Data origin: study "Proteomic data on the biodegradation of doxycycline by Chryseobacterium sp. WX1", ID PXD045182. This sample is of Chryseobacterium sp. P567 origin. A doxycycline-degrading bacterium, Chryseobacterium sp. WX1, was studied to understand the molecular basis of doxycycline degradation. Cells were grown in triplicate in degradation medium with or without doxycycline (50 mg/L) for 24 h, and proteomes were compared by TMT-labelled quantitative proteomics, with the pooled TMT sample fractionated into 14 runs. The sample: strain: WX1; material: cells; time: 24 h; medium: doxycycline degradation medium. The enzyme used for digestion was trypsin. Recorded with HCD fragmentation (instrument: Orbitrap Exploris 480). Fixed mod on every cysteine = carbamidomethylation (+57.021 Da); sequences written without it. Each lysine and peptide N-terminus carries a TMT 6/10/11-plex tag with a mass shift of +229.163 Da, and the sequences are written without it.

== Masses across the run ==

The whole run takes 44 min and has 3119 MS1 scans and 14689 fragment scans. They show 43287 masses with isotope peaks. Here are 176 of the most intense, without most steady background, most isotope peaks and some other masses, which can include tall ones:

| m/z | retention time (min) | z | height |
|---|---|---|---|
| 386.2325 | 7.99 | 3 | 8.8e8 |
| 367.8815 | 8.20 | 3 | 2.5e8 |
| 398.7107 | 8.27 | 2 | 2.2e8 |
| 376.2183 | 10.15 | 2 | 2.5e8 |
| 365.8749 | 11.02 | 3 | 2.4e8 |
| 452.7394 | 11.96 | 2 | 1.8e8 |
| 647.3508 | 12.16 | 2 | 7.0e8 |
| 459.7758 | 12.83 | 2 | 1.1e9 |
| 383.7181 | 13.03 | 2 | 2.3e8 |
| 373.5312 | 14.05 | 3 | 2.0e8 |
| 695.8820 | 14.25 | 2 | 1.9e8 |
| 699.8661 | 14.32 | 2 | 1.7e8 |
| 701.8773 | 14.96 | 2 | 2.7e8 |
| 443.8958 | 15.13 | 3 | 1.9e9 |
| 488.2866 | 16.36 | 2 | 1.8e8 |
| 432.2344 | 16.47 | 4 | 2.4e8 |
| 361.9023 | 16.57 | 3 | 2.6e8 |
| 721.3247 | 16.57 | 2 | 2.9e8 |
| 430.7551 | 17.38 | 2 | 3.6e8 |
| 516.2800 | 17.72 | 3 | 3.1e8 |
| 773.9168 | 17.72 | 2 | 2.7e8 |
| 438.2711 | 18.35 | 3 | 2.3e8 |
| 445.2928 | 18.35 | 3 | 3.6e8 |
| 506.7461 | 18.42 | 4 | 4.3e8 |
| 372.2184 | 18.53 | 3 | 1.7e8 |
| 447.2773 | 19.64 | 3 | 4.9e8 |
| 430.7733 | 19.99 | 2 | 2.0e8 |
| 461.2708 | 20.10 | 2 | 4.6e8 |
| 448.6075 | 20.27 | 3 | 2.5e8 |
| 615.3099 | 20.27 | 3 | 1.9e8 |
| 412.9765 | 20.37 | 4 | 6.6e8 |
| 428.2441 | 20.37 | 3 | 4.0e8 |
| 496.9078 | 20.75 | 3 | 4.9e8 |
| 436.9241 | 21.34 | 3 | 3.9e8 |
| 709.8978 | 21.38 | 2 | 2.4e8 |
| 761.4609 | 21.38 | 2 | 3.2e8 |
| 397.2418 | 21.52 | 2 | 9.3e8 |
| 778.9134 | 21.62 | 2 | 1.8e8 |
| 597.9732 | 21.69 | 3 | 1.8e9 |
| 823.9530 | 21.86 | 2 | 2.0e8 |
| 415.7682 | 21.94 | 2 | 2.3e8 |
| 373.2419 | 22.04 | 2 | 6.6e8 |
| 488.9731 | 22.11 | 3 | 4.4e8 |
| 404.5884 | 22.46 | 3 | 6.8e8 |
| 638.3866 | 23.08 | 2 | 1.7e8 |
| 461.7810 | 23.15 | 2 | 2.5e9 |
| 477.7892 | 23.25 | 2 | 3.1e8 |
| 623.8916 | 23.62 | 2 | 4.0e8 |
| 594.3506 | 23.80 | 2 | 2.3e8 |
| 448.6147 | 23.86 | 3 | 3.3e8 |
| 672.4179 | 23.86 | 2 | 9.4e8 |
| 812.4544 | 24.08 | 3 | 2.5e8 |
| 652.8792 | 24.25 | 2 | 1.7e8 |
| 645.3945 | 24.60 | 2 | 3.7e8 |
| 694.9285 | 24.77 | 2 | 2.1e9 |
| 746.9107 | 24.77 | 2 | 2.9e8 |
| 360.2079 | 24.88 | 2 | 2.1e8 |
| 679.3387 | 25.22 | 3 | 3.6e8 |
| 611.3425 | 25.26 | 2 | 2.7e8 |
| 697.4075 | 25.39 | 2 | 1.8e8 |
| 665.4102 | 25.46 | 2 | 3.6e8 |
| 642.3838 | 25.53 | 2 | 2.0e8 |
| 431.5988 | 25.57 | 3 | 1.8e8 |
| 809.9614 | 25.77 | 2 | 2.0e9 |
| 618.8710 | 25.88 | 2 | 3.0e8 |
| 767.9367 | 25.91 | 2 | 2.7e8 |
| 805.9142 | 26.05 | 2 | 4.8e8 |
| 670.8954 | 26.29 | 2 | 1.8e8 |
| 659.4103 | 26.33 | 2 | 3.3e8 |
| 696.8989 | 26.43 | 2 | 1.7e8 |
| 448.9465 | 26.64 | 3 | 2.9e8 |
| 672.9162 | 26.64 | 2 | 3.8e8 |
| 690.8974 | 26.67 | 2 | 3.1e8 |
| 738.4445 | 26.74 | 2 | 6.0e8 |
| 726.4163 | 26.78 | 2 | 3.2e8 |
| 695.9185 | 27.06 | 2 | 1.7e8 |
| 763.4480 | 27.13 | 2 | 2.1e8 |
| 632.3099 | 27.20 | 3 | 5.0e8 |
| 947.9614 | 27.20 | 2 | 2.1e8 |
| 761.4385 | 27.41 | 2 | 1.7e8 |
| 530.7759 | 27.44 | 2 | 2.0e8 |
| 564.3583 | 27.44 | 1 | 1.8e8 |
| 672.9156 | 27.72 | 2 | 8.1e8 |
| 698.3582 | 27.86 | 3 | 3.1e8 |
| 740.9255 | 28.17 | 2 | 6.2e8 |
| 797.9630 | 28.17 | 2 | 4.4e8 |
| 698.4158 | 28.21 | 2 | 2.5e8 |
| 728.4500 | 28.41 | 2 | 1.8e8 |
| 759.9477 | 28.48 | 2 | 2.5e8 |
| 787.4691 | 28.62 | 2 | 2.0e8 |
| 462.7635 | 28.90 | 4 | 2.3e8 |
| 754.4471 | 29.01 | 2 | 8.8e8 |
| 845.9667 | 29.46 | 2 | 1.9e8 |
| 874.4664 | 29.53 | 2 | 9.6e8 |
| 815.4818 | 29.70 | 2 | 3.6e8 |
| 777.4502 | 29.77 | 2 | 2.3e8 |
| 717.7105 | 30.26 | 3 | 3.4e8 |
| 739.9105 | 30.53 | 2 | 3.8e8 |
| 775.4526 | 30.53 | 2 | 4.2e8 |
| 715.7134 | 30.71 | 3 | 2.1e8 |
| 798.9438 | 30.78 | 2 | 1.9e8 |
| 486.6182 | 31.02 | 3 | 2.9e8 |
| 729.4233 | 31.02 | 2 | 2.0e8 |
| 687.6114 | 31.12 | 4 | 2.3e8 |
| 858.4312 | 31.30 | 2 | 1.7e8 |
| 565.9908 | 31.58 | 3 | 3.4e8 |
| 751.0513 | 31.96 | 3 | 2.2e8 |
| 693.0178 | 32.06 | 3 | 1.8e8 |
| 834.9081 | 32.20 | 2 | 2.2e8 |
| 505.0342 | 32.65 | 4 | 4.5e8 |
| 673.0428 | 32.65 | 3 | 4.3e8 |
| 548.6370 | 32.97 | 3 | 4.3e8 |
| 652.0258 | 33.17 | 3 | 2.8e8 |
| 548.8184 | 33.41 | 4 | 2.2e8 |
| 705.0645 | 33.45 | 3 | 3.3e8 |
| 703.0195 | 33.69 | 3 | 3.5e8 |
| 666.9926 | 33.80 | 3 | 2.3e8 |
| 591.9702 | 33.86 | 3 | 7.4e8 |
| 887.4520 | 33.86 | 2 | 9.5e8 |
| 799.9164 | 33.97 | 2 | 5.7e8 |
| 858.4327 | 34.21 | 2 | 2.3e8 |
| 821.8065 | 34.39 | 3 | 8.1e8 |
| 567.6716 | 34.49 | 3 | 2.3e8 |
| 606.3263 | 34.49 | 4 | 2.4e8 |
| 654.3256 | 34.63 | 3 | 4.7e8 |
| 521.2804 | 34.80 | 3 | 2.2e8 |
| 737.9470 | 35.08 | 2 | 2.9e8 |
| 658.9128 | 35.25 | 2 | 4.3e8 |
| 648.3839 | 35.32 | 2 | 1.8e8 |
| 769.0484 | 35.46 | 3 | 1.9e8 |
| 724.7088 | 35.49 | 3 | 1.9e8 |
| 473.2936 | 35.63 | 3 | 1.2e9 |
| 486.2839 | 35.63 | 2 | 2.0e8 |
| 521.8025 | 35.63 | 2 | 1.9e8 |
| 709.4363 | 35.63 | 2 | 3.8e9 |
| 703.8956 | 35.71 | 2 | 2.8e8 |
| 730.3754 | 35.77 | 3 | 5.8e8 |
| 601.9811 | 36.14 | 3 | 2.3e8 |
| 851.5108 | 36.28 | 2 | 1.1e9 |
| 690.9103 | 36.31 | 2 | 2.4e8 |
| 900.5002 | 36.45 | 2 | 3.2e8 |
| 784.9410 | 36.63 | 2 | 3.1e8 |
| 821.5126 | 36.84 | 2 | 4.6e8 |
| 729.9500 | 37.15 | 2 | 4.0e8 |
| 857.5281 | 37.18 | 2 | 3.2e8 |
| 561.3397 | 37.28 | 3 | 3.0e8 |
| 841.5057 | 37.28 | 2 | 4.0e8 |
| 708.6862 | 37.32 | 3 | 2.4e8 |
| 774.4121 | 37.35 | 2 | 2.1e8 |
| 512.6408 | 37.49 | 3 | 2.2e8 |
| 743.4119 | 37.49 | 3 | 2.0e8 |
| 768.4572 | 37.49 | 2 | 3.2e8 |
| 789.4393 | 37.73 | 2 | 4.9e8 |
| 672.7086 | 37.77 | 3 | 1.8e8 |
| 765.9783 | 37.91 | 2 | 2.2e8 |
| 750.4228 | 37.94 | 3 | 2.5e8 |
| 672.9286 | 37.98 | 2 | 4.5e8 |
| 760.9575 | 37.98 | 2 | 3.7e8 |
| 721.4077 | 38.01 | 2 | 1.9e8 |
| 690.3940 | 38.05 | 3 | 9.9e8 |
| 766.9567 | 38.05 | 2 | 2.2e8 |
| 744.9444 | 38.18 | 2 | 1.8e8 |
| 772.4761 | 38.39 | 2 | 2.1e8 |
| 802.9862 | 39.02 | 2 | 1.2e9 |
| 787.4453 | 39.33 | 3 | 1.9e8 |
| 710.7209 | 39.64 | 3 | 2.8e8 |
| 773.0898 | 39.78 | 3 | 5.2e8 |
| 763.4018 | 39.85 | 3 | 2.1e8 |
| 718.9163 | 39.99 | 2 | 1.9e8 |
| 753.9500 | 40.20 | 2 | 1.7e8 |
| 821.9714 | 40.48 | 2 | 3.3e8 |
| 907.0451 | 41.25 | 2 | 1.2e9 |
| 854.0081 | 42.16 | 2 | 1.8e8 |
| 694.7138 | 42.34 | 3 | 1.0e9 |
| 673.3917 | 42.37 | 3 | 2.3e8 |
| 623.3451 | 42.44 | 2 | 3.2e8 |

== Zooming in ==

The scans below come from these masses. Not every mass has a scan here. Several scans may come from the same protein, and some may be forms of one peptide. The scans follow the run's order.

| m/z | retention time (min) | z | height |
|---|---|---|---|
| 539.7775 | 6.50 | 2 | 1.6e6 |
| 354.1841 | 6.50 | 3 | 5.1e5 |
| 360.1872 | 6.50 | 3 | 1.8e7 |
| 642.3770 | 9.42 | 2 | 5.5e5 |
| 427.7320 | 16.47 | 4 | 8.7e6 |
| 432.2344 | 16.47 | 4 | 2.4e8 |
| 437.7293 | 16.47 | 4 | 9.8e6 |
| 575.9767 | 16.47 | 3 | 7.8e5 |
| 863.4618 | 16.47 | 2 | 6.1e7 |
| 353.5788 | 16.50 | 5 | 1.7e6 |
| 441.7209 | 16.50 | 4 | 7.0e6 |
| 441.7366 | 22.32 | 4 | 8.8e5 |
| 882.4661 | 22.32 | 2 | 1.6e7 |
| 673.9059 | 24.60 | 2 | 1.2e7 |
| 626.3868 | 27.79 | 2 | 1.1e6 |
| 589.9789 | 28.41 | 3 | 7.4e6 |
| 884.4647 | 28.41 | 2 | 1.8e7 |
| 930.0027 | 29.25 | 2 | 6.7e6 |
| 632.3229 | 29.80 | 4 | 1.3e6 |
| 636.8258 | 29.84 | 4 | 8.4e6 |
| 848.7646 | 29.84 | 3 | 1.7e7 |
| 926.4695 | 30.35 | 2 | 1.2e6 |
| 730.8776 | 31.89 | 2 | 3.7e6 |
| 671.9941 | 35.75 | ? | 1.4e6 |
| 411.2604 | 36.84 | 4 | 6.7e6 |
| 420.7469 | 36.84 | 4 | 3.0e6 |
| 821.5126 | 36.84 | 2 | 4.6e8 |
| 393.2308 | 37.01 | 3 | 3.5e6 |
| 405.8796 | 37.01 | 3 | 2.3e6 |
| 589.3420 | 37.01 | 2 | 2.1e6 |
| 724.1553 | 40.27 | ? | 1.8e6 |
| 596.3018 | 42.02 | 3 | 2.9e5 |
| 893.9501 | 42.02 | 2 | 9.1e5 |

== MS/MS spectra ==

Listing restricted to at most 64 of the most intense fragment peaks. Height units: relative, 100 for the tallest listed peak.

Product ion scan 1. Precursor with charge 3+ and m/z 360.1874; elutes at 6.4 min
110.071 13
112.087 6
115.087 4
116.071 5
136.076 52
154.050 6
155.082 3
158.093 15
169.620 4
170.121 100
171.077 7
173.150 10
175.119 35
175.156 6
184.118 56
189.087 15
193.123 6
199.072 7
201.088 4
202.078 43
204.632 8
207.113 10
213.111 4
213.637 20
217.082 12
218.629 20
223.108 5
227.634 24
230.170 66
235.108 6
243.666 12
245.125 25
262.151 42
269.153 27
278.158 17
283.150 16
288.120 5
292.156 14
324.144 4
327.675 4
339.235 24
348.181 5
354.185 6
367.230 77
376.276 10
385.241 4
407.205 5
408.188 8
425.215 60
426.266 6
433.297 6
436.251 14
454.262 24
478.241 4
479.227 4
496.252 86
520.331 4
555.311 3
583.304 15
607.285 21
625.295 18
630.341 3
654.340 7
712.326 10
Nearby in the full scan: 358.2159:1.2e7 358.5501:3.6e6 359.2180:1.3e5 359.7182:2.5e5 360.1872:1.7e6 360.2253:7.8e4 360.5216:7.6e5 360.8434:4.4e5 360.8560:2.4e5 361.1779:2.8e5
Assigned peaks: 110.071 [immonium H], 112.087 [immonium R-NH3], 136.076 [immonium Y], 158.093 [y1-NH3+], 175.119 [y1+], 184.118 [b1++], 189.087 [SE-CO internal], 199.072 [SE-H2O internal], 201.088 [EA internal], 207.113 [AY-CO internal], 213.111 [y3++], 217.082 [SE internal], 218.629 [b2-H2O++], 227.634 [b2++], 230.170 [intact tag], 235.108 [AY internal], 245.125 [y2-NH3+], 262.151 [y2+], 283.150 [b3-H2O++], 288.120 [SEA internal], 292.156 [b3++], 327.675 [b4++], 339.235 [a1+], 354.185 [prec-H2O+++], 367.230 [b1+], 407.205 [y3-H2O+], 408.188 [y3-NH3+], 425.215 [y3+], 426.266 [a2+], 436.251 [b2-H2O+], 454.262 [b2+], 478.241 [y4-H2O+], 479.227 [y4-NH3+], 496.252 [y4+], 555.311 [a3+], 583.304 [b3+], 607.285 [y5-H2O+], 625.295 [y5+], 654.340 [b4+], 712.326 [y6+]
Peptide: HSEAYSR
Confidence in the match: 99%
Runners-up: nothing close
Source protein: ribonucleoside-diphosphate reductase (EG352_10485, A0A5R9PML1, Chryseobacterium indologenes)

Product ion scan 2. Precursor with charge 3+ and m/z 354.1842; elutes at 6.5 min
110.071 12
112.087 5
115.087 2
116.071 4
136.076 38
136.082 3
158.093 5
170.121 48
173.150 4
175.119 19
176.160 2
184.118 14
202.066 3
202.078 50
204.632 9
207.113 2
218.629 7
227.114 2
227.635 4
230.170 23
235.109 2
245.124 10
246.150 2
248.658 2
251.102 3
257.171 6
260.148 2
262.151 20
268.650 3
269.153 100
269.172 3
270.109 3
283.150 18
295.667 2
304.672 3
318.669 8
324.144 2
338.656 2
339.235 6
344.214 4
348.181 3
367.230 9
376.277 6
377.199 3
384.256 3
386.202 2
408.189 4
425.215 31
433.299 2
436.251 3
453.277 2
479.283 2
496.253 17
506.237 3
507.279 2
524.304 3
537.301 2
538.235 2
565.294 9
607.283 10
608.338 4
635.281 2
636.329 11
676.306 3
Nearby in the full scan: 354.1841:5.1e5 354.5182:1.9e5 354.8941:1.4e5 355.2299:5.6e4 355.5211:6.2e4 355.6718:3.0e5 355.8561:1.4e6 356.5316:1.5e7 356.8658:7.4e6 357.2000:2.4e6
Relative to scan 1, this peptide measures about 18.01 Da lighter. The peaks in common include scan 1's b1+, b1++, b2++, y1+, y2+, y3+ and y4+. Moved by the same mass, divided by the ion's charge: that scan's b3+ to 565.294, b3++ to 283.150, b4+ to 636.329, b4++ to 318.669, y5+ to 607.283.
Assigned peaks: 110.071 [immonium H], 112.087 [immonium R-NH3], 136.076 [immonium Y], 158.093 [y1-NH3+], 175.119 [y1+], 184.118 [b1++], 207.113 [AY-CO internal], 218.629 [b2-H2O++], 227.635 [b2++], 230.170 [intact tag], 235.109 [AY internal], 245.124 [y2-NH3+], 251.102 [YS internal], 262.151 [y2+], 270.109 [SE[Dehydrated]A internal], 283.150 [b3++], 318.669 [b4++], 338.656 [y6-H2O++], 339.235 [a1+], 348.181 [prec-H2O+++], 367.230 [b1+], 408.189 [y3-NH3+], 425.215 [y3+], 436.251 [b2-H2O+], 496.253 [y4+], 537.301 [a3+], 565.294 [b3+], 607.283 [y5+], 608.338 [a4+], 636.329 [b4+], 676.306 [y6-H2O+]
Peptide: HSE[Dehydrated]AYSR
Confidence in the match: 50%
Runners-up: HS[Dehydrated]EAYSR (prob. 40%)
The doubt is over which residue is modified.
Source protein: ribonucleoside-diphosphate reductase (EG352_10485, A0A5R9PML1, Chryseobacterium indologenes)

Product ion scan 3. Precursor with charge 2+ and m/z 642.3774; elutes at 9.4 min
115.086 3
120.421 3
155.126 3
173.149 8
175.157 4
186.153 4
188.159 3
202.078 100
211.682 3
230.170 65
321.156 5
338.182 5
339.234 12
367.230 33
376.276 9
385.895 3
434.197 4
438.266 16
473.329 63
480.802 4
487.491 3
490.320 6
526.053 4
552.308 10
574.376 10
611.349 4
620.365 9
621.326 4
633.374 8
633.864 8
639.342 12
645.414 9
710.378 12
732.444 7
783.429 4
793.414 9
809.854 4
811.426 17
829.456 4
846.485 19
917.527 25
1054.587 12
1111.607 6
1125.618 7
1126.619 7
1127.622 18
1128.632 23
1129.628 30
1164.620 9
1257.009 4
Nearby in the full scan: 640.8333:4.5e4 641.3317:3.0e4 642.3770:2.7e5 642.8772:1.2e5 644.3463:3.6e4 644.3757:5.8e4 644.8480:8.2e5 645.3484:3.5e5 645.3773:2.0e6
Assigned peaks: 230.170 [intact tag], 339.234 [a1+], 367.230 [b1+], 376.276 [y1+], 438.266 [b2+], 473.329 [y2+], 552.308 [b3+], 574.376 [y3+], 611.349 [a4+], 621.326 [b4-H2O+], 633.374 [prec-H2O++], 633.864 [prec-NH3++], 639.342 [b4+], 645.414 [y4+], 710.378 [b5+], 732.444 [y5+], 783.429 [a6+], 793.414 [b6-H2O+], 811.426 [b6+], 829.456 [y6-NH3+], 846.485 [y6+], 917.527 [y7+]
Peptide: HANSATPK
Confidence in the match: 99%
Runners-up: nothing close
Source protein: ribonucleoside-diphosphate reductase (EG352_10485, A0A5R9PML1, Chryseobacterium indologenes)

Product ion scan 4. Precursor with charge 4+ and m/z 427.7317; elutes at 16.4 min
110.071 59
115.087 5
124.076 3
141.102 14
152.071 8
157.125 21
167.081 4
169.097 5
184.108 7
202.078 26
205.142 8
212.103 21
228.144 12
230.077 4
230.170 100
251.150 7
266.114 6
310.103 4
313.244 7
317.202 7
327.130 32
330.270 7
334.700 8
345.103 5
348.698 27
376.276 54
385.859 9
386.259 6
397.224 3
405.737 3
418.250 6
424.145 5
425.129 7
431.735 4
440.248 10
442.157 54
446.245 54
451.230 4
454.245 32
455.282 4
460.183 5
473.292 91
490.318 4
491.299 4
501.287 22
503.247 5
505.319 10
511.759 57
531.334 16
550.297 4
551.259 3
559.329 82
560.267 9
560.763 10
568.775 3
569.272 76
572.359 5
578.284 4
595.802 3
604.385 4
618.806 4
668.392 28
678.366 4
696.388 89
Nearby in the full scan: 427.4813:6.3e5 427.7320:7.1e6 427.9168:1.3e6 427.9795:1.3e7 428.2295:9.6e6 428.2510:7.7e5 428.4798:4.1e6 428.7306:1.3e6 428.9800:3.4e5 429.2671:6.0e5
Assigned peaks: 110.071 [immonium H], 184.108 [PN-CO internal], 212.103 [PN internal], 230.077 [ND internal], 230.170 [intact tag], 251.150 [IH internal], 317.202 [b1+], 327.130 [PND internal], 334.700 [y4-H2O++], 348.698 [b4++], 376.276 [y1+], 397.224 [b5++], 418.250 [a2+], 424.145 [PNDD[Dehydrated] internal], 446.245 [b2+], 454.245 [b6++], 473.292 [y2-NH3+], 490.318 [y2+], 503.247 [b7-NH3++], 511.759 [b7++], 531.334 [a3+], 551.259 [b8-H2O++], 559.329 [b3+], 560.267 [b8++], 572.359 [y3-NH3+], 668.392 [y4-H2O+], 696.388 [b4+]
Peptide: SEIHPNDD[Dehydrated]VNK
Confidence in the match: 80%
Runners-up: SEIHPND[Dehydrated]DVNK (prob. 5%); none of these (prob. 15%)
The doubt is over which residue is modified.
Source protein: Fumarate hydratase class II (fumC, A0A411DP64, Chryseobacterium indologenes)

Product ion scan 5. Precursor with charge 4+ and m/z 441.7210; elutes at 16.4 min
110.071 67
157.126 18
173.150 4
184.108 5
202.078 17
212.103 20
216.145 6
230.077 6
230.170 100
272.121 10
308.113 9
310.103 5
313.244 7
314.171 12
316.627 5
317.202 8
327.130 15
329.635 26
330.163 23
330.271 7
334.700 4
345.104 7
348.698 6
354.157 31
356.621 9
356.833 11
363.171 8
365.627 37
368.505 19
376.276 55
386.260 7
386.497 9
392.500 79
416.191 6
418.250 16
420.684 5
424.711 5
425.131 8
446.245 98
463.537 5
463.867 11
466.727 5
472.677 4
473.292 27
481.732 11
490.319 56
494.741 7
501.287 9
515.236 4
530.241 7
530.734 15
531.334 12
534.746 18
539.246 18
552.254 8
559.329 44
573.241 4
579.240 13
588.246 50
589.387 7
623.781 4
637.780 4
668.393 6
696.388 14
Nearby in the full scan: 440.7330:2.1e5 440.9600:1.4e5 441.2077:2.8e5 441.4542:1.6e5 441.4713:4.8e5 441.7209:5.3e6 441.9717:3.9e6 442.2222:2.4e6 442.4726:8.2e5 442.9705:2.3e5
Assigned peaks: 110.071 [immonium H], 184.108 [PN-CO internal], 212.103 [PN internal], 230.170 [intact tag], 317.202 [b1+], 348.698 [b4++], 376.276 [y1+], 418.250 [a2+], 420.684 [y5-NH3++], 446.245 [b2+], 473.292 [y2-NH3+], 490.319 [y2+], 530.734 [b7++], 531.334 [a3+], 534.746 [y7++], 559.329 [b3+], 579.240 [b8-H2O++], 588.246 [b8++], 589.387 [y3+], 637.780 [b9++], 668.393 [a4+], 696.388 [b4+]
Peptide: SEIHPNDDVNK and a calcium ion in place of two protons (+37.947 Da), position not fixed by the fragments
Confidence in the match: 90%
Runners-up: nothing close
Source protein: Fumarate hydratase class II (fumC, A0A411DP64, Chryseobacterium indologenes)

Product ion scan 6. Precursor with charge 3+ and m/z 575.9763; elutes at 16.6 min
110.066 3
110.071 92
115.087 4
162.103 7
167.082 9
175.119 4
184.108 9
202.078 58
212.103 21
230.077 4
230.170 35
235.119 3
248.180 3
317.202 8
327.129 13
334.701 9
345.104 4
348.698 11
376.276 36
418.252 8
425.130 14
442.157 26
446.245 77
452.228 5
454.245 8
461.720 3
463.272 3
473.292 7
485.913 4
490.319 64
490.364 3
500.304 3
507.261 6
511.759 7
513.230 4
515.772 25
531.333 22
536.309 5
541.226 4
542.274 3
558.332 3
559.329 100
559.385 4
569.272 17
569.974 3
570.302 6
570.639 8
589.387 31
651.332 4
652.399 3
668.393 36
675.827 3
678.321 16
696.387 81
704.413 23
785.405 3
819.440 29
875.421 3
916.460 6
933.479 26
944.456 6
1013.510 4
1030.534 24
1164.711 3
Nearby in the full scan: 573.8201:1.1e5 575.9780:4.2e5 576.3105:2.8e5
Against scan 5, the neutral mass is about 37.95 Da lighter. Shared peaks include that scan's b1+, b2+, b3+, b4+, b4++, y1+, y2+ and y3+. Shifted by that mass, divided by the ion's charge: scan 5's b7++ to 511.759, b8++ to 569.272, y7++ to 515.772.
Assigned peaks: 110.071 [immonium H], 184.108 [PN-CO internal], 212.103 [PN internal], 230.077 [ND internal], 230.170 [intact tag], 235.119 [HP internal], 317.202 [b1+], 327.129 [PND internal], 345.104 [NDD internal], 348.698 [b4++], 376.276 [y1+], 418.252 [a2+], 442.157 [PNDD internal], 446.245 [b2+], 454.245 [b6++], 473.292 [y2-NH3+], 490.319 [y2+], 507.261 [y7-NH3++], 511.759 [b7++], 515.772 [y7++], 531.333 [a3+], 541.226 [PNDDV internal], 559.329 [b3+], 569.272 [b8++], 569.974 [prec-H2O+++], 570.302 [prec-NH3+++], 570.639 [prec-NH3+++ 13C], 589.387 [y3+], 668.393 [a4+], 675.827 [b10++], 696.387 [b4+], 704.413 [y4+], 819.440 [y5+], 916.460 [y6-NH3+], 933.479 [y6+], 1013.510 [y7-NH3+], 1030.534 [y7+]
Peptide: SEIHPNDDVNK
Confidence in the match: 99%
Runners-up: nothing close
Source protein: Fumarate hydratase class II (fumC, A0A411DP64, Chryseobacterium indologenes)

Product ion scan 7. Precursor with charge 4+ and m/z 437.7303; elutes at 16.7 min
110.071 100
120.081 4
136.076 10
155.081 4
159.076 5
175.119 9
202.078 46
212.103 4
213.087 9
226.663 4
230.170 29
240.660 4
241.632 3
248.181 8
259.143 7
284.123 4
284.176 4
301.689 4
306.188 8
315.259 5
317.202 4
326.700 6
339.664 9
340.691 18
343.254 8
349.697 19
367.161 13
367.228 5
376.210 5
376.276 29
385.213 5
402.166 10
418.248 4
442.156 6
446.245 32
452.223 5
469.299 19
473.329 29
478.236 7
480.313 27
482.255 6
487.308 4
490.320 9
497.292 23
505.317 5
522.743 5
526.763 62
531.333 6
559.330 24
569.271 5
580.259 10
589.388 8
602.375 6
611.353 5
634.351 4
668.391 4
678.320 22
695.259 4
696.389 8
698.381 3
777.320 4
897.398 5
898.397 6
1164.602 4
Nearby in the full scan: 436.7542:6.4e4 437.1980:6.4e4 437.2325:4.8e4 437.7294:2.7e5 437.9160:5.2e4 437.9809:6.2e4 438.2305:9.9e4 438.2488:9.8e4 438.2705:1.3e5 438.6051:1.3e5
Against scan 6, the neutral mass is about 21.99 Da heavier. Recurring here: scan 6's b1+, b2+, b3+, b4+, y1+, y2+ and y3+. Moved by the same mass, divided by the ion's charge: that scan's b8++ to 580.259, y7++ to 526.763.
Assigned peaks: 110.071 [immonium H], 230.170 [intact tag], 317.202 [b1+], 376.276 [y1+], 418.248 [a2+], 446.245 [b2+], 478.236 [y6++], 490.320 [y2+], 526.763 [y7++], 531.333 [a3+], 559.330 [b3+], 580.259 [b8++], 589.388 [y3+], 668.391 [a4+], 696.389 [b4+]
Peptide: SEIHPNDDVNK + a sodium ion in place of a proton (+21.982 Da) (site open)
Confidence in the match: 90%
Runners-up: nothing close
Source protein: Fumarate hydratase class II (fumC, A0A411DP64, Chryseobacterium indologenes)

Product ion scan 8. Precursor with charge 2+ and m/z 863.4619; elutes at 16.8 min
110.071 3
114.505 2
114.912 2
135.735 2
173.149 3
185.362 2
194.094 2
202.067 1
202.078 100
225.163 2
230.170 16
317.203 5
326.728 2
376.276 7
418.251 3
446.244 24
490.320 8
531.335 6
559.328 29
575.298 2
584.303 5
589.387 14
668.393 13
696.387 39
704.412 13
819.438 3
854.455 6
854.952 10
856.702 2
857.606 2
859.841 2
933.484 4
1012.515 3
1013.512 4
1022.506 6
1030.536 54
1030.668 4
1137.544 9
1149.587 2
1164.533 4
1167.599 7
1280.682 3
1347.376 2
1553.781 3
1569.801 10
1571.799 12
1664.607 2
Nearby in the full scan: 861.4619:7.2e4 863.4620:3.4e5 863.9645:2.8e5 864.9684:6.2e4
The same neutral mass as scan 6, at another charge and at about the same time. Recurring here: that scan's b4+, y1+, y2+, y3+, y4+, y5+, y6+ and y7+.
Assigned peaks: 110.071 [immonium H], 230.170 [intact tag], 317.203 [b1+], 376.276 [y1+], 418.251 [a2+], 446.244 [b2+], 490.320 [y2+], 531.335 [a3+], 559.328 [b3+], 575.298 [y8-H2O++], 584.303 [y8++], 589.387 [y3+], 668.393 [a4+], 696.387 [b4+], 704.412 [y4+], 819.438 [y5+], 854.455 [prec-H2O++], 854.952 [prec-NH3++], 933.484 [y6+], 1012.515 [y7-H2O+], 1013.512 [y7-NH3+], 1022.506 [b7+], 1030.536 [y7+], 1137.544 [b8+], 1149.587 [y8-H2O+], 1167.599 [y8+], 1280.682 [y9+]
Peptide: SEIHPNDDVNK
Confidence in the match: 99%
Runners-up: nothing close
Source protein: Fumarate hydratase class II (fumC, A0A411DP64, Chryseobacterium indologenes)

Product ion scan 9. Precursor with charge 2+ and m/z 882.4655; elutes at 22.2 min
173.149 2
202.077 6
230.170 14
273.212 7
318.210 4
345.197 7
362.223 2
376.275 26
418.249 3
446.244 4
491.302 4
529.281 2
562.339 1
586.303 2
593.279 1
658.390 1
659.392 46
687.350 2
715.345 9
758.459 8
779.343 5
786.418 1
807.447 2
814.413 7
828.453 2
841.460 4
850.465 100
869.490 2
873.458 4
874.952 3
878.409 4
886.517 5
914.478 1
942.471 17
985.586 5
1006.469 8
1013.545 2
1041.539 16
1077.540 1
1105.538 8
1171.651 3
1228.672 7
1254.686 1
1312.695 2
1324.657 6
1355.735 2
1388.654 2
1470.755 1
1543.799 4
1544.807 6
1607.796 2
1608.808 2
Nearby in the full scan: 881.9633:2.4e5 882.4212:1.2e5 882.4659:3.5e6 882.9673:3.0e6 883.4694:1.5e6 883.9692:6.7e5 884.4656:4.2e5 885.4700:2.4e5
Assigned peaks: 230.170 [intact tag], 345.197 [b1+], 376.275 [y1+], 418.249 [a2+], 446.244 [b2+], 491.302 [y2+], 529.281 [b3-CH4SO+], 562.339 [y3+], 586.303 [b4-CH4SO+], 593.279 [b3+], 659.392 [y4+], 715.345 [b5-CH4SO+], 758.459 [y5+], 779.343 [b5+], 814.413 [b6-CH4SO+], 850.465 [prec-CH4SO++], 869.490 [y6-NH3+], 873.458 [prec-H2O++], 878.409 [b6+], 886.517 [y6+], 942.471 [b7-CH4SO+], 985.586 [y7+], 1006.469 [b7+], 1041.539 [b8-CH4SO+], 1077.540 [a8+], 1105.538 [b8+], 1171.651 [y9+], 1254.686 [y10-CH4SO+], 1324.657 [b11-CH4SO+], 1355.735 [y11-CH4SO+], 1388.654 [b11+]
Peptide: DTM[Oxidation]GEVQVPADK
Confidence in the match: 99%
Runners-up: nothing close
Source protein: Fumarate hydratase class II (fumC, A0A411DP64, Chryseobacterium indologenes)

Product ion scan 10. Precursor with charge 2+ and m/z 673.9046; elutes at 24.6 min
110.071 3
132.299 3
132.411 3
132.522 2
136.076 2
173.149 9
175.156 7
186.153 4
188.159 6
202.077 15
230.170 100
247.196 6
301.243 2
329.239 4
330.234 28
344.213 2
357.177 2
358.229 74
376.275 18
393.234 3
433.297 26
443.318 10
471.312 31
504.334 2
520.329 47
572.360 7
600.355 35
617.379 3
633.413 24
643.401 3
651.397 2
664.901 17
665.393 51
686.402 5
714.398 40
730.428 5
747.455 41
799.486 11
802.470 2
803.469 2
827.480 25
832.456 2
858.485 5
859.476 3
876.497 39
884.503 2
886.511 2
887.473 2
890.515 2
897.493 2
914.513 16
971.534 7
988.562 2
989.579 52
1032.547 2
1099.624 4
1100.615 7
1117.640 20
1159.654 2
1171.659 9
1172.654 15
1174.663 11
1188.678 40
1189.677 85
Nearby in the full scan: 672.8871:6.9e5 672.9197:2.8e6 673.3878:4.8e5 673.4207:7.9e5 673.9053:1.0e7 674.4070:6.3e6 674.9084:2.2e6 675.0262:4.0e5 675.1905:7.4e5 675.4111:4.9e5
Assigned peaks: 230.170 [intact tag], 330.234 [a1+], 357.177 [LEN internal], 358.229 [b1+], 376.275 [y1+], 433.297 [y2+], 443.318 [a2+], 471.312 [b2+], 520.329 [y3+], 572.360 [a3+], 600.355 [b3+], 633.413 [y4+], 664.901 [prec-H2O++], 665.393 [prec-NH3++], 686.402 [a4+], 714.398 [b4+], 730.428 [y5-NH3+], 747.455 [y5+], 799.486 [a5+], 827.480 [b5+], 858.485 [y6-H2O+], 859.476 [y6-NH3+], 876.497 [y6+], 897.493 [b6-NH3+], 914.513 [b6+], 971.534 [b7+], 989.579 [y7+]
Peptide: QLENLSGK
Confidence in the match: 99%
Runners-up: nothing close
Source protein: Glycosyltransferase (EU348_16980, A0A411DQX4, Chryseobacterium indologenes)

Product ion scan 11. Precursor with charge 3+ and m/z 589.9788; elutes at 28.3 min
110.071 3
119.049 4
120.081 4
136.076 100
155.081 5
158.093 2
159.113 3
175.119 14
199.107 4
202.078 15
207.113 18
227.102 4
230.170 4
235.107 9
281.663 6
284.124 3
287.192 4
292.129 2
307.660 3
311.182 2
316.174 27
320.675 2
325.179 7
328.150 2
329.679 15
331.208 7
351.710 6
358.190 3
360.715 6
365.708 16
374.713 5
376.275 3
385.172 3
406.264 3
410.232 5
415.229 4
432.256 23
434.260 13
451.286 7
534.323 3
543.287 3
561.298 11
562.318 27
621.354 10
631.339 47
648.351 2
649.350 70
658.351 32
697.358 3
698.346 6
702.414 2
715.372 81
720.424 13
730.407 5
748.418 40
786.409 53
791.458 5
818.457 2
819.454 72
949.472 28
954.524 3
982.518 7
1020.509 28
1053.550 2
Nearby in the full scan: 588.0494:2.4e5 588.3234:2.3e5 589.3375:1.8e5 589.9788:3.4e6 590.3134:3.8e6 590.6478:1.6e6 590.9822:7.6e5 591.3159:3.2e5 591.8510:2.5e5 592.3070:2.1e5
Assigned peaks: 120.081 [immonium F], 136.076 [immonium Y], 155.081 [GP internal], 158.093 [y1-NH3+], 175.119 [y1+], 199.107 [PE-CO internal], 207.113 [AY-CO internal], 227.102 [PE internal], 230.170 [intact tag], 235.107 [AY internal], 284.124 [GPE internal], 287.192 [b1+], 292.129 [YAG internal], 320.675 [y6-H2O++], 328.150 [PET internal], 329.679 [y6++], 331.208 [y3+], 358.190 [y7++], 385.172 [GPET internal], 406.264 [a2+], 415.229 [y4-NH3+], 432.256 [y4+], 434.260 [b2+], 534.323 [a3+], 543.287 [y5-H2O+], 561.298 [y5+], 562.318 [b3+], 621.354 [a4+], 631.339 [b4-H2O+], 649.350 [b4+], 658.351 [y6+], 697.358 [y7-H2O+], 698.346 [y7-NH3+], 715.372 [y7+], 720.424 [a5+], 730.407 [b5-H2O+], 748.418 [b5+], 786.409 [y8+], 791.458 [a6+], 819.454 [b6+], 949.472 [y9+], 954.524 [a7+], 982.518 [b7+], 1020.509 [y10+], 1053.550 [b8+]
Peptide: GFQSVAYAGPETGVR
Confidence in the match: 99%
Runners-up: nothing close
Source protein: 4-hydroxyphenylpyruvate dioxygenase (AOB46_15950, A0A0N0ZX11, Chryseobacterium indologenes)

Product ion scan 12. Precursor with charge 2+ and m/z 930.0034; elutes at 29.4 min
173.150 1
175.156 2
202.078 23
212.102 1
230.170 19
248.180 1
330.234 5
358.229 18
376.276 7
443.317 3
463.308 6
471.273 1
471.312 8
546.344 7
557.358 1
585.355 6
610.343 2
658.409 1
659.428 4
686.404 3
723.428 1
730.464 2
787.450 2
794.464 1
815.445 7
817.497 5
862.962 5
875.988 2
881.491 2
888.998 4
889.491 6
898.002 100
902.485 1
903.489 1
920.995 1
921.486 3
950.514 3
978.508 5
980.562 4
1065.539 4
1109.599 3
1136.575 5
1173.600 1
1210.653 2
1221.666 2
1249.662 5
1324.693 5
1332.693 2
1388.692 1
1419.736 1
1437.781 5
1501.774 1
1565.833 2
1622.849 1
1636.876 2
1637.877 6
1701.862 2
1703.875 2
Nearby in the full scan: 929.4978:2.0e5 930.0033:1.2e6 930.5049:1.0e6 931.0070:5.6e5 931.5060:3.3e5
Assigned peaks: 230.170 [intact tag], 330.234 [a1+], 358.229 [b1+], 376.276 [y1+], 443.317 [a2+], 463.308 [y2+], 471.312 [b2+], 546.344 [y3-CH4SO+], 557.358 [a3+], 585.355 [b3+], 610.343 [y3+], 658.409 [a4+], 659.428 [y4-CH4SO+], 686.404 [b4+], 723.428 [y4+], 730.464 [y5-CH4SO+], 787.450 [a5+], 794.464 [y5+], 815.445 [b5+], 817.497 [y6-CH4SO+], 881.491 [y6+], 898.002 [prec-CH4SO++], 920.995 [prec-H2O++], 921.486 [prec-NH3++], 950.514 [a6+], 978.508 [b6+], 980.562 [y7-CH4SO+], 1065.539 [b7+], 1109.599 [y8-CH4SO+], 1136.575 [b8+], 1173.600 [y8+], 1210.653 [y9-CH4SO+], 1221.666 [a9+], 1249.662 [b9+], 1324.693 [y10-CH4SO+], 1332.693 [b10-CH4SO+], 1388.692 [y10+], 1419.736 [b11-CH4SO+], 1437.781 [y11-CH4SO+], 1501.774 [y11+]
Peptide: QINTEYSALM[Oxidation]SK
Confidence in the match: 99%
Runners-up: nothing close
Source protein: 4-hydroxyphenylpyruvate dioxygenase (AOB46_15950, A0A0N0ZX11, Chryseobacterium indologenes)

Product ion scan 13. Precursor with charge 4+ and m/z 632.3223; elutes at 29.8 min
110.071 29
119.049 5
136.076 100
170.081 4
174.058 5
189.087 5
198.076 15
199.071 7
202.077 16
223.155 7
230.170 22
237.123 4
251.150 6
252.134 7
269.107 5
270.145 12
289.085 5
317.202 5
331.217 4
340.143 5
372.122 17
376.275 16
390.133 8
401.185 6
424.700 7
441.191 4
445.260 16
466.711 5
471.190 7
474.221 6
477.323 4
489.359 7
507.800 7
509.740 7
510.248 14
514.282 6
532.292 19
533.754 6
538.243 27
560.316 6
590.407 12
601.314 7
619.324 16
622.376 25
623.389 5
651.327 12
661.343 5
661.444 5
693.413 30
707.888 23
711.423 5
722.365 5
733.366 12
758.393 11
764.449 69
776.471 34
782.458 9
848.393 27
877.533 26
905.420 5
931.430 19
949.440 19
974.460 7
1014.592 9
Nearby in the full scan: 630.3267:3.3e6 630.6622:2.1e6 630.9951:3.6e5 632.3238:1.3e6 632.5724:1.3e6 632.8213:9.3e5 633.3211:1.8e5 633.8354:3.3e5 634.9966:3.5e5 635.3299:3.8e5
Assigned peaks: none made
Peptide: not identified

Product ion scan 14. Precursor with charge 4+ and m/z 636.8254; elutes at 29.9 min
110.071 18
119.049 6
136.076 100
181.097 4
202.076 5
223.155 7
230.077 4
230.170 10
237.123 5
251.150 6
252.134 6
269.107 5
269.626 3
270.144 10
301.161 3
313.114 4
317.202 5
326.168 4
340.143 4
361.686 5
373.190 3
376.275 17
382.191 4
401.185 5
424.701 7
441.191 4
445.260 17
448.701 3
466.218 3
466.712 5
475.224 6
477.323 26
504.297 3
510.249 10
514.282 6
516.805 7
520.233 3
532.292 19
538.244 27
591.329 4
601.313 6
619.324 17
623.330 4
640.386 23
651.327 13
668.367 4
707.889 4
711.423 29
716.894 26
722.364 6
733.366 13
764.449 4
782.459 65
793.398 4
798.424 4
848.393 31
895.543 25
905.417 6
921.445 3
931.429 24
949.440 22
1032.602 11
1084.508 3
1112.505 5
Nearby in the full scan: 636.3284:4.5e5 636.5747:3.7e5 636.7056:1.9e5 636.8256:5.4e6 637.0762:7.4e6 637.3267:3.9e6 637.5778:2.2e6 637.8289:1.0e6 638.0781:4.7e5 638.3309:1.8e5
Assigned peaks: 110.071 [immonium H], 136.076 [immonium Y], 223.155 [HI-CO internal], 230.077 [ND internal], 230.170 [intact tag], 251.150 [HI internal], 252.134 [PTA-H2O internal], 269.107 [MH internal], 270.144 [PTA internal], 317.202 [b1+], 340.143 [AMH internal], 376.275 [y1+], 382.191 [MHI internal], 401.185 [PTAM internal], 441.191 [TAMH internal], 445.260 [b2+], 477.323 [y2+], 504.297 [a3+], 514.282 [b3-H2O+], 516.805 [y7++], 532.292 [b3+], 538.244 [PTAMH internal], 591.329 [a4+], 601.313 [b4-H2O+], 619.324 [b4+], 640.386 [y3+], 651.327 [PTAMHI internal], 668.367 [y10++], 707.889 [y11-H2O++], 711.423 [y4+], 716.894 [y11++], 733.366 [b5+], 764.449 [y5-H2O+], 782.459 [y5+], 798.424 [y12++], 848.393 [b6+], 895.543 [y6+], 921.445 [a7+], 931.429 [b7-H2O+], 949.440 [b7+], 1032.602 [y7+], 1084.508 [a8+], 1112.505 [b8+]
Peptide: SQSSNDTYPTAMHIAAYTK
Confidence in the match: 99%
Runners-up: nothing close
Source protein: Fumarate hydratase class II (fumC, A0A411DP64, Chryseobacterium indologenes)

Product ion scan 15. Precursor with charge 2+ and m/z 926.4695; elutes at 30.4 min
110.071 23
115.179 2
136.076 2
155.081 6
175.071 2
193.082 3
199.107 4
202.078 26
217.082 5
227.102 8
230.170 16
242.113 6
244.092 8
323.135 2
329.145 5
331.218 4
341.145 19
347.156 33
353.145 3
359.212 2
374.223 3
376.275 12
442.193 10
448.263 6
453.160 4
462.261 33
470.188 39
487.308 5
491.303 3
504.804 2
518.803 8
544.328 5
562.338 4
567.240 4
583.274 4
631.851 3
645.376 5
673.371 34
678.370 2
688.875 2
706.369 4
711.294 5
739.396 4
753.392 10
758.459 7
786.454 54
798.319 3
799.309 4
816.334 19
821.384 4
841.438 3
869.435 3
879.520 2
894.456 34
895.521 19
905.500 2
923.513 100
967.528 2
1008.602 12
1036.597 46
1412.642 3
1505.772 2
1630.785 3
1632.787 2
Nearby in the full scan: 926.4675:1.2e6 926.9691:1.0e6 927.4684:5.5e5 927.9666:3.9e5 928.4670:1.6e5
Assigned peaks: 110.071 [immonium H], 155.081 [PG internal], 175.071 [y2-H2O+], 193.082 [y2+], 199.107 [PE-CO internal], 227.102 [PE internal], 230.170 [intact tag], 242.113 [PGS internal], 244.092 [EN internal], 323.135 [PEN-H2O internal], 329.145 [y4-H2O+], 341.145 [PEN internal], 347.156 [y4+], 374.223 [b2+], 470.188 [PENE internal], 487.308 [b3+], 518.803 [b8++], 544.328 [b4+], 567.240 [PENEP internal], 631.851 [b10++], 645.376 [a5+], 673.371 [b5+], 688.875 [b11++], 753.392 [b12++], 758.459 [a6+], 786.454 [b6+], 798.319 [y8-H2O+], 799.309 [y8-NH3+], 816.334 [y8+], 895.521 [a7+], 905.500 [b7-H2O+], 923.513 [b7+], 1008.602 [a8+], 1036.597 [b8+], 1505.772 [b12+]
Peptide: SGIGEIHIPENEPGSS
Confidence in the match: 99%
Runners-up: nothing close
Source protein: Fumarate hydratase class II (fumC, A0A411DP64, Chryseobacterium indologenes)

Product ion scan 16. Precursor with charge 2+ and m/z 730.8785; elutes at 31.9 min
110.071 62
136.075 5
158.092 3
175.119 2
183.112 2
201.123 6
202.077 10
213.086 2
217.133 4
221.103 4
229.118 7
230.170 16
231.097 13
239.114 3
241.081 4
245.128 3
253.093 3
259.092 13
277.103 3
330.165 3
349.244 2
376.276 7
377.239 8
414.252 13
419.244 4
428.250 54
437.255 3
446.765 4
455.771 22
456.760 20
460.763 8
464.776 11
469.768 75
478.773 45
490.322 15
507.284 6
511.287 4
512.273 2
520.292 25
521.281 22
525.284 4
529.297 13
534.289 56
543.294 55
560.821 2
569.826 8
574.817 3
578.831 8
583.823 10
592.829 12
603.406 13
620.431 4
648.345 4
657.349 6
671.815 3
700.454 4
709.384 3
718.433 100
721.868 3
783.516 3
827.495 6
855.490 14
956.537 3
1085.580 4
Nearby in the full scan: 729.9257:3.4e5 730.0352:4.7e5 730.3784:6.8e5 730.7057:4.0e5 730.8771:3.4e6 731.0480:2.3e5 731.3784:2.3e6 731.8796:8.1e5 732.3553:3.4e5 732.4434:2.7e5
Assigned peaks: 110.071 [immonium H], 201.123 [ID-CO internal], 213.086 [TE-H2O internal], 221.103 [HT-H2O internal], 229.118 [ID internal], 230.170 [intact tag], 231.097 [TE internal], 239.114 [HT internal], 253.093 [DH internal], 259.092 [y2-H2O+], 277.103 [y2+], 330.165 [TEV internal], 349.244 [a1+], 377.239 [b1+], 419.244 [b5-H2O++], 428.250 [b5++], 469.768 [b6-H2O++], 478.773 [b6++], 490.322 [b2+], 534.289 [b7-H2O++], 543.294 [b7++], 583.823 [b8-H2O++], 592.829 [b8++], 603.406 [b3+], 648.345 [b9-H2O++], 657.349 [b9++], 718.433 [b4+], 721.868 [prec-H2O++], 827.495 [a5+], 855.490 [b5+], 956.537 [b6+], 1085.580 [b7+]
Peptide: FIIDHTEVEE
Confidence in the match: 99%
Runners-up: nothing close
Source protein: N-acetyltransferase (EU348_15300, A0A411DTY9, Chryseobacterium indologenes)

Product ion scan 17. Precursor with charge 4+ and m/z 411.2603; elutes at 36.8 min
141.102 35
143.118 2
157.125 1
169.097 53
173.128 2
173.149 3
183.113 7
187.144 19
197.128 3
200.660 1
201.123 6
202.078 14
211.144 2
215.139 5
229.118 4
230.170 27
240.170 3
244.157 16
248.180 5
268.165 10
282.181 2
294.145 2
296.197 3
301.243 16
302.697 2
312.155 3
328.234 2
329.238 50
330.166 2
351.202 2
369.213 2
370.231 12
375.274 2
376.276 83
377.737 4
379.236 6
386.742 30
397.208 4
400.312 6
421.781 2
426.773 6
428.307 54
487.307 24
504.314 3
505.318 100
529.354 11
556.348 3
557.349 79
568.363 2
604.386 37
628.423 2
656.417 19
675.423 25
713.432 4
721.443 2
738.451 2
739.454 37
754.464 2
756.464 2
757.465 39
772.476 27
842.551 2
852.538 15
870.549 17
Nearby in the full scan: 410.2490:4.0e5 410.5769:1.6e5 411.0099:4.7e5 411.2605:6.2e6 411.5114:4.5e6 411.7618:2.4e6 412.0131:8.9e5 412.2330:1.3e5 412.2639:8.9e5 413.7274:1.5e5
Assigned peaks: 141.102 [PA-CO internal], 169.097 [PA internal], 173.128 [VT-CO internal], 183.113 [VT-H2O internal], 187.144 [TI-CO internal], 197.128 [TI-H2O internal], 201.123 [VT internal], 211.144 [IP internal], 215.139 [TI internal], 229.118 [VE internal], 230.170 [intact tag], 244.157 [y2-H2O++], 268.165 [PAV internal], 282.181 [IPA internal], 301.243 [a1+], 302.697 [y3++], 312.155 [EVT-H2O internal], 329.238 [b1+], 330.166 [EVT internal], 376.276 [y1+], 377.737 [y5-H2O++], 386.742 [y5++], 397.208 [PAVE internal], 400.312 [a2+], 428.307 [b2+], 487.307 [y2-H2O+], 505.318 [y2+], 529.354 [a3+], 557.349 [b3+], 604.386 [y3+], 628.423 [a4+], 656.417 [b4+], 675.423 [y4+], 739.454 [b5-H2O+], 754.464 [y5-H2O+], 757.465 [b5+], 772.476 [y5+], 842.551 [a6+], 852.538 [b6-H2O+], 870.549 [b6+]
Peptide: VVEVTIPAVEK
Confidence in the match: 99%
Runners-up: nothing close
Source protein: Fumarate hydratase class II (fumC, A0A411DP64, Chryseobacterium indologenes)

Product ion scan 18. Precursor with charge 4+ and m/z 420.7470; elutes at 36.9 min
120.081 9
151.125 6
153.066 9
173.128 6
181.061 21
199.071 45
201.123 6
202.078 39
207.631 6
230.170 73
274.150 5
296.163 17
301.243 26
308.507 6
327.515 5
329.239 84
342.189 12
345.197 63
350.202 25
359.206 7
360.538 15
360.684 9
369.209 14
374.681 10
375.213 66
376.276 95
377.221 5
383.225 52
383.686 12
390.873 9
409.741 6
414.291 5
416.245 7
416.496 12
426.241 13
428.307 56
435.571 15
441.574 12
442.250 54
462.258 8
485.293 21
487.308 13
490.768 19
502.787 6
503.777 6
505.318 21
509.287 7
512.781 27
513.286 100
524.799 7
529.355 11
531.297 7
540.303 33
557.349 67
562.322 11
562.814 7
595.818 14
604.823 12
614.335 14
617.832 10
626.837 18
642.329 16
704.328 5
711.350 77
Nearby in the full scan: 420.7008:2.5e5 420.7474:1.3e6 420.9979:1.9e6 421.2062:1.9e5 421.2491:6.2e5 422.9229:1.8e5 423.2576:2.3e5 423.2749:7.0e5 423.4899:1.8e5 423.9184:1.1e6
Against scan 17, this peptide measures about 37.95 Da heavier. The peaks in common include that scan's b1+, b2+, b3+ and y1+. Shifted by that mass: that scan's y3+ to 642.329.
Assigned peaks: 230.170 [intact tag], 301.243 [a1+], 329.239 [b1+], 376.276 [y1+], 416.245 [prec-H2O++++], 416.496 [prec-H2O++++ 13C], 428.307 [b2+], 462.258 [y6++], 503.777 [y7-H2O++], 512.781 [y7++], 529.355 [a3+], 557.349 [b3+], 617.832 [y9-H2O++], 626.837 [y9++], 642.329 [y3+]
Peptide: VVEVTIPAVEK plus a calcium ion in place of two protons (+37.947 Da), site not determined
Confidence in the match: 90%
Runners-up: nothing close
Source protein: Fumarate hydratase class II (fumC, A0A411DP64, Chryseobacterium indologenes)

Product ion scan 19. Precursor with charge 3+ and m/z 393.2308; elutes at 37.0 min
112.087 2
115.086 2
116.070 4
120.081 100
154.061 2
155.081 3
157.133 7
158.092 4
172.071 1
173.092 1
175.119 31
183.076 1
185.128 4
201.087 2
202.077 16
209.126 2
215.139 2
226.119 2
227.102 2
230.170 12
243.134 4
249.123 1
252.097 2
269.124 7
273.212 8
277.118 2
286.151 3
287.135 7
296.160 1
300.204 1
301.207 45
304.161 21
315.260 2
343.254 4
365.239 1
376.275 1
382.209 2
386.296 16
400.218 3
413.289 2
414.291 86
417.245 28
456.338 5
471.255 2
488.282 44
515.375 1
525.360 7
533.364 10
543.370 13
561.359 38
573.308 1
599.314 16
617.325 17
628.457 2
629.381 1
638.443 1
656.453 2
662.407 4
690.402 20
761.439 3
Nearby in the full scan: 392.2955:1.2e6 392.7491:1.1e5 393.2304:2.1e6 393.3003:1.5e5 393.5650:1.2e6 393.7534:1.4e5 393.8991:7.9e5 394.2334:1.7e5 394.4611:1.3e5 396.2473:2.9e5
Assigned peaks: 112.087 [immonium R-NH3], 120.081 [immonium F], 157.133 [AL-CO internal], 158.092 [y1-NH3+], 173.092 [EA-CO internal], 175.119 [y1+], 183.076 [EA-H2O internal], 185.128 [AL internal], 201.087 [EA internal], 209.126 [y3++], 215.139 [LE-CO internal], 230.170 [intact tag], 243.134 [LE internal], 249.123 [FE-CO internal], 273.212 [a1+], 277.118 [FE internal], 286.151 [y2-H2O+], 287.135 [y2-NH3+], 301.207 [b1+], 304.161 [y2+], 386.296 [a2+], 400.218 [y3-NH3+], 414.291 [b2+], 417.245 [y3+], 471.255 [y4-NH3+], 488.282 [y4+], 533.364 [a3+], 561.359 [b3+], 599.314 [y5-H2O+], 617.325 [y5+], 662.407 [a4+], 690.402 [b4+], 761.439 [b5+]
Peptide: ALFEALER
Confidence in the match: 99%
Runners-up: nothing close
Source protein: 4-hydroxyphenylpyruvate dioxygenase (AOB46_15950, A0A0N0ZX11, Chryseobacterium indologenes)

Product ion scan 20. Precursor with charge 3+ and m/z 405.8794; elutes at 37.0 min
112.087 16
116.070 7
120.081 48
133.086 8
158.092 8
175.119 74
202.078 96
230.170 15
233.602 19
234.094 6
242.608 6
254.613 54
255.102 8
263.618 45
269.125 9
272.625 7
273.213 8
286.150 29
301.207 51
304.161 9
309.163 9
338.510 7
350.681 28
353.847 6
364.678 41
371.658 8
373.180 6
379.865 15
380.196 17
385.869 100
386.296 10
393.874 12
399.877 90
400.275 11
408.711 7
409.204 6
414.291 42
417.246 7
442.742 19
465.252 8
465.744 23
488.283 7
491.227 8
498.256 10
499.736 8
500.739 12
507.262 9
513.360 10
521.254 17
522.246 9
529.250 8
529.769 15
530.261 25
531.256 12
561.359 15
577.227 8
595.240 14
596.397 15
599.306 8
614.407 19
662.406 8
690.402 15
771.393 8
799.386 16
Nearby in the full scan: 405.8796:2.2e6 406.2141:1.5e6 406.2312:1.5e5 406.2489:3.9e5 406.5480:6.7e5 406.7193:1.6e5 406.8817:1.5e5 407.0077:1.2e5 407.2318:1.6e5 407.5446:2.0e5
Against scan 19, this peptide measures about 37.95 Da heavier. The peaks in common include scan 19's b1+, b2+, b3+, y1+, y2+, y3+ and y4+. Shifted by that mass: that scan's b5+ to 799.386.
Assigned peaks: 112.087 [immonium R-NH3], 120.081 [immonium F], 158.092 [y1-NH3+], 175.119 [y1+], 230.170 [intact tag], 273.213 [a1+], 286.150 [y2-H2O+], 301.207 [b1+], 304.161 [y2+], 386.296 [a2+], 399.877 [prec-H2O+++], 414.291 [b2+], 417.246 [y3+], 488.283 [y4+], 561.359 [b3+], 771.393 [a5+], 799.386 [b5+]
Peptide: ALFEALER + a calcium ion in place of two protons (+37.947 Da) (site open)
Confidence in the match: 90%
Runners-up: nothing close
Source protein: 4-hydroxyphenylpyruvate dioxygenase (AOB46_15950, A0A0N0ZX11, Chryseobacterium indologenes)

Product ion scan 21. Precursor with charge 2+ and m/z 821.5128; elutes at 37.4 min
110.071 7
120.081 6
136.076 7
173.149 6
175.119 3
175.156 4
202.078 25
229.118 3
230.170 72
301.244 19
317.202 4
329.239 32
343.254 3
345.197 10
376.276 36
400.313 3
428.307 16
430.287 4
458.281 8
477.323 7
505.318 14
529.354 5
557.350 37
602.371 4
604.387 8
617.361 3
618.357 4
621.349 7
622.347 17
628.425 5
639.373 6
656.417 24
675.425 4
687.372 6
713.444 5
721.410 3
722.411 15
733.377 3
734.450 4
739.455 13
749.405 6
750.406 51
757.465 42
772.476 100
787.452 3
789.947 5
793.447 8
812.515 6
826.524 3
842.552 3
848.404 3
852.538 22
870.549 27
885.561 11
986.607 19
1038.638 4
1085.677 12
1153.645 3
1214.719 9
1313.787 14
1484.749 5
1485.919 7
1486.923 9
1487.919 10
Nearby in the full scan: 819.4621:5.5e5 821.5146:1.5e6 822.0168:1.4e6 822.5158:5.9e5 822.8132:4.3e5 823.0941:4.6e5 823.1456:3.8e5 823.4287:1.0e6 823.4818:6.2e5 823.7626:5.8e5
The same neutral mass as scan 17, at another charge. The peaks in common include that scan's b4+, b5+, b6+, y1+, y2+, y3+, y4+ and y5+.
Assigned peaks: 229.118 [VE internal], 230.170 [intact tag], 301.244 [a1+], 329.239 [b1+], 376.276 [y1+], 400.313 [a2+], 428.307 [b2+], 505.318 [y2+], 529.354 [a3+], 557.350 [b3+], 604.387 [y3+], 628.425 [a4+], 656.417 [b4+], 675.425 [y4+], 739.455 [b5-H2O+], 757.465 [b5+], 772.476 [y5+], 812.515 [prec-H2O++], 842.552 [a6+], 852.538 [b6-H2O+], 870.549 [b6+], 885.561 [y6+], 986.607 [y7+], 1038.638 [b8+], 1085.677 [y8+], 1214.719 [y9+], 1313.787 [y10+]
Peptide: VVEVTIPAVEK
Confidence in the match: 99%
Runners-up: nothing close
Source protein: Fumarate hydratase class II (fumC, A0A411DP64, Chryseobacterium indologenes)

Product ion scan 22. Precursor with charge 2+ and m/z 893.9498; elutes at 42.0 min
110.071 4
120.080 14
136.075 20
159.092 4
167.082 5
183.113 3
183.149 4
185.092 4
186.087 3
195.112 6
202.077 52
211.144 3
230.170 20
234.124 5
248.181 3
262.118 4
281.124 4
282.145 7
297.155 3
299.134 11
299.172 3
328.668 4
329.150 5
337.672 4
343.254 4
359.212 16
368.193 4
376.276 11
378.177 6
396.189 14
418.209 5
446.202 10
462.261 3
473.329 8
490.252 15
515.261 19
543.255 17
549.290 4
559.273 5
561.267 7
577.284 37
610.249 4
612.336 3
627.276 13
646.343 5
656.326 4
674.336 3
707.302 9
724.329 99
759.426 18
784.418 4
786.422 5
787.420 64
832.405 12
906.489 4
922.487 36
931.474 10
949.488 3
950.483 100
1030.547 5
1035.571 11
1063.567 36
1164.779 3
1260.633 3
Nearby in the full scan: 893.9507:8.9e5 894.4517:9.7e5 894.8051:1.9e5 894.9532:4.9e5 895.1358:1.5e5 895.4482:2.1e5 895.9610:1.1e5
Assigned peaks: 120.080 [immonium F], 136.075 [immonium Y], 167.082 [SP-H2O internal], 183.149 [PI-CO internal], 185.092 [SP internal], 195.112 [PP internal], 211.144 [PI internal], 230.170 [intact tag], 234.124 [NF-CO internal], 262.118 [NF internal], 281.124 [PSN-H2O internal], 282.145 [PPS internal], 299.134 [PSN internal], 329.150 [y2+], 359.212 [b1+], 396.189 [PPSN internal], 446.202 [PSNF internal], 462.261 [a2+], 490.252 [b2+], 543.255 [PPSNF internal], 549.290 [a3+], 559.273 [b3-H2O+], 577.284 [b3+], 610.249 [y5-NH3+], 627.276 [y5+], 646.343 [a4+], 656.326 [b4-H2O+], 674.336 [b4+], 707.302 [y6-NH3+], 724.329 [y6+], 759.426 [a5+], 787.420 [b5+], 922.487 [a6+], 950.483 [b6+], 1035.571 [a7+], 1063.567 [b7+]
Peptide: EMSPIYIPPSNFY
Confidence in the match: 99%
Runners-up: nothing close
Source protein: CoA pyrophosphatase (EG352_20410, A0A4U8VTJ2, Chryseobacterium indologenes)

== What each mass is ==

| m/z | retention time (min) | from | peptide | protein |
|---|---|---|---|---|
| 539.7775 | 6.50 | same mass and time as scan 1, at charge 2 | HSEAYSR | ribonucleoside-diphosphate reductase (A0A5R9PML1) |
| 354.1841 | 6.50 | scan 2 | HSE[Dehydrated]AYSR (site uncertain) | ribonucleoside-diphosphate reductase (A0A5R9PML1) |
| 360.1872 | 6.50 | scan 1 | HSEAYSR | ribonucleoside-diphosphate reductase (A0A5R9PML1) |
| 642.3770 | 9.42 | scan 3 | HANSATPK | ribonucleoside-diphosphate reductase (A0A5R9PML1) |
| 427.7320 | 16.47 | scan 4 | SEIHPNDD[Dehydrated]VNK (site uncertain) | fumC |
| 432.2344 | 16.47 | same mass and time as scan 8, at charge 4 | SEIHPNDDVNK | fumC |
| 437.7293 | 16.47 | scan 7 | SEIHPNDDVNK and a sodium ion in place of a proton (+21.982 Da), position not fixed by the fragments | fumC |
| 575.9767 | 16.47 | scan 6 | SEIHPNDDVNK | fumC |
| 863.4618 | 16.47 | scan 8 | SEIHPNDDVNK | fumC |
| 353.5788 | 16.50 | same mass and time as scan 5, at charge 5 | SEIHPNDDVNK with a calcium ion in place of two protons (+37.947 Da); the site is not settled | fumC |
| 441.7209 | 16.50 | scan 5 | SEIHPNDDVNK, carrying a calcium ion in place of two protons (+37.947 Da) at an undetermined site | fumC |
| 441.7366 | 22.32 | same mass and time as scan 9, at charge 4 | DTM[Oxidation]GEVQVPADK | fumC |
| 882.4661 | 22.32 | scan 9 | DTM[Oxidation]GEVQVPADK | fumC |
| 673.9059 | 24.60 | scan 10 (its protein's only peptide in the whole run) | QLENLSGK | Glycosyltransferase (A0A411DQX4) (rests on one peptide) |
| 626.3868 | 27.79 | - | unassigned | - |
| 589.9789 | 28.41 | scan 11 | GFQSVAYAGPETGVR | 4-hydroxyphenylpyruvate dioxygenase (A0A0N0ZX11) |
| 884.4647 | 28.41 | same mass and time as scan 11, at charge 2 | GFQSVAYAGPETGVR | 4-hydroxyphenylpyruvate dioxygenase (A0A0N0ZX11) |
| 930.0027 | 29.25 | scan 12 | QINTEYSALM[Oxidation]SK | 4-hydroxyphenylpyruvate dioxygenase (A0A0N0ZX11) |
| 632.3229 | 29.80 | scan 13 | unassigned | - |
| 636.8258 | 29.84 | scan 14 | SQSSNDTYPTAMHIAAYTK | fumC |
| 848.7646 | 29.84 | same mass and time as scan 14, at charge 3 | SQSSNDTYPTAMHIAAYTK | fumC |
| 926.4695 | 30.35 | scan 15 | SGIGEIHIPENEPGSS | fumC |
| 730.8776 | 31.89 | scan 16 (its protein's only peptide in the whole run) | FIIDHTEVEE | N-acetyltransferase (A0A411DTY9) (rests on one peptide) |
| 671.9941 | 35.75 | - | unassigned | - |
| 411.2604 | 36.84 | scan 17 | VVEVTIPAVEK | fumC |
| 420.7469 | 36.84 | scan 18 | VVEVTIPAVEK, carrying a calcium ion in place of two protons (+37.947 Da) at an undetermined site | fumC |
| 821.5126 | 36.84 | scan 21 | VVEVTIPAVEK | fumC |
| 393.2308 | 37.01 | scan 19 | ALFEALER | 4-hydroxyphenylpyruvate dioxygenase (A0A0N0ZX11) |
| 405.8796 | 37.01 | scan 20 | ALFEALER with a calcium ion in place of two protons (+37.947 Da); the site is not settled | 4-hydroxyphenylpyruvate dioxygenase (A0A0N0ZX11) |
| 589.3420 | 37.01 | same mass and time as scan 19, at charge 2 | ALFEALER | 4-hydroxyphenylpyruvate dioxygenase (A0A0N0ZX11) |
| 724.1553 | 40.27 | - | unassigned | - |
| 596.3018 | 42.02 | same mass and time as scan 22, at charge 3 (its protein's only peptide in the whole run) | EMSPIYIPPSNFY | CoA pyrophosphatase (A0A4U8VTJ2) (rests on one peptide) |
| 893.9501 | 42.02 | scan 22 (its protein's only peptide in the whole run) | EMSPIYIPPSNFY | CoA pyrophosphatase (A0A4U8VTJ2) (rests on one peptide) |

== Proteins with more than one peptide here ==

- Scans 1, 2 and 3: 2 peptides of ribonucleoside-diphosphate reductase (EG352_10485, A0A5R9PML1, Chryseobacterium indologenes). These scans cover residues 100-106 and 139-146 of its 324 residues.
- Scans 4, 5, 6, 7, 8, 9, 14, 15, 17, 18 and 21: 5 peptides of Fumarate hydratase class II (fumC, A0A411DP64, Chryseobacterium indologenes). These scans cover residues 8-19, 126-166 and 304-319 of its 464 residues.
- Scans 11, 12, 19 and 20: 3 peptides of 4-hydroxyphenylpyruvate dioxygenase (AOB46_15950, A0A0N0ZX11, Chryseobacterium indologenes). These scans cover residues 44-58, 214-225 and 361-368 of its 376 residues.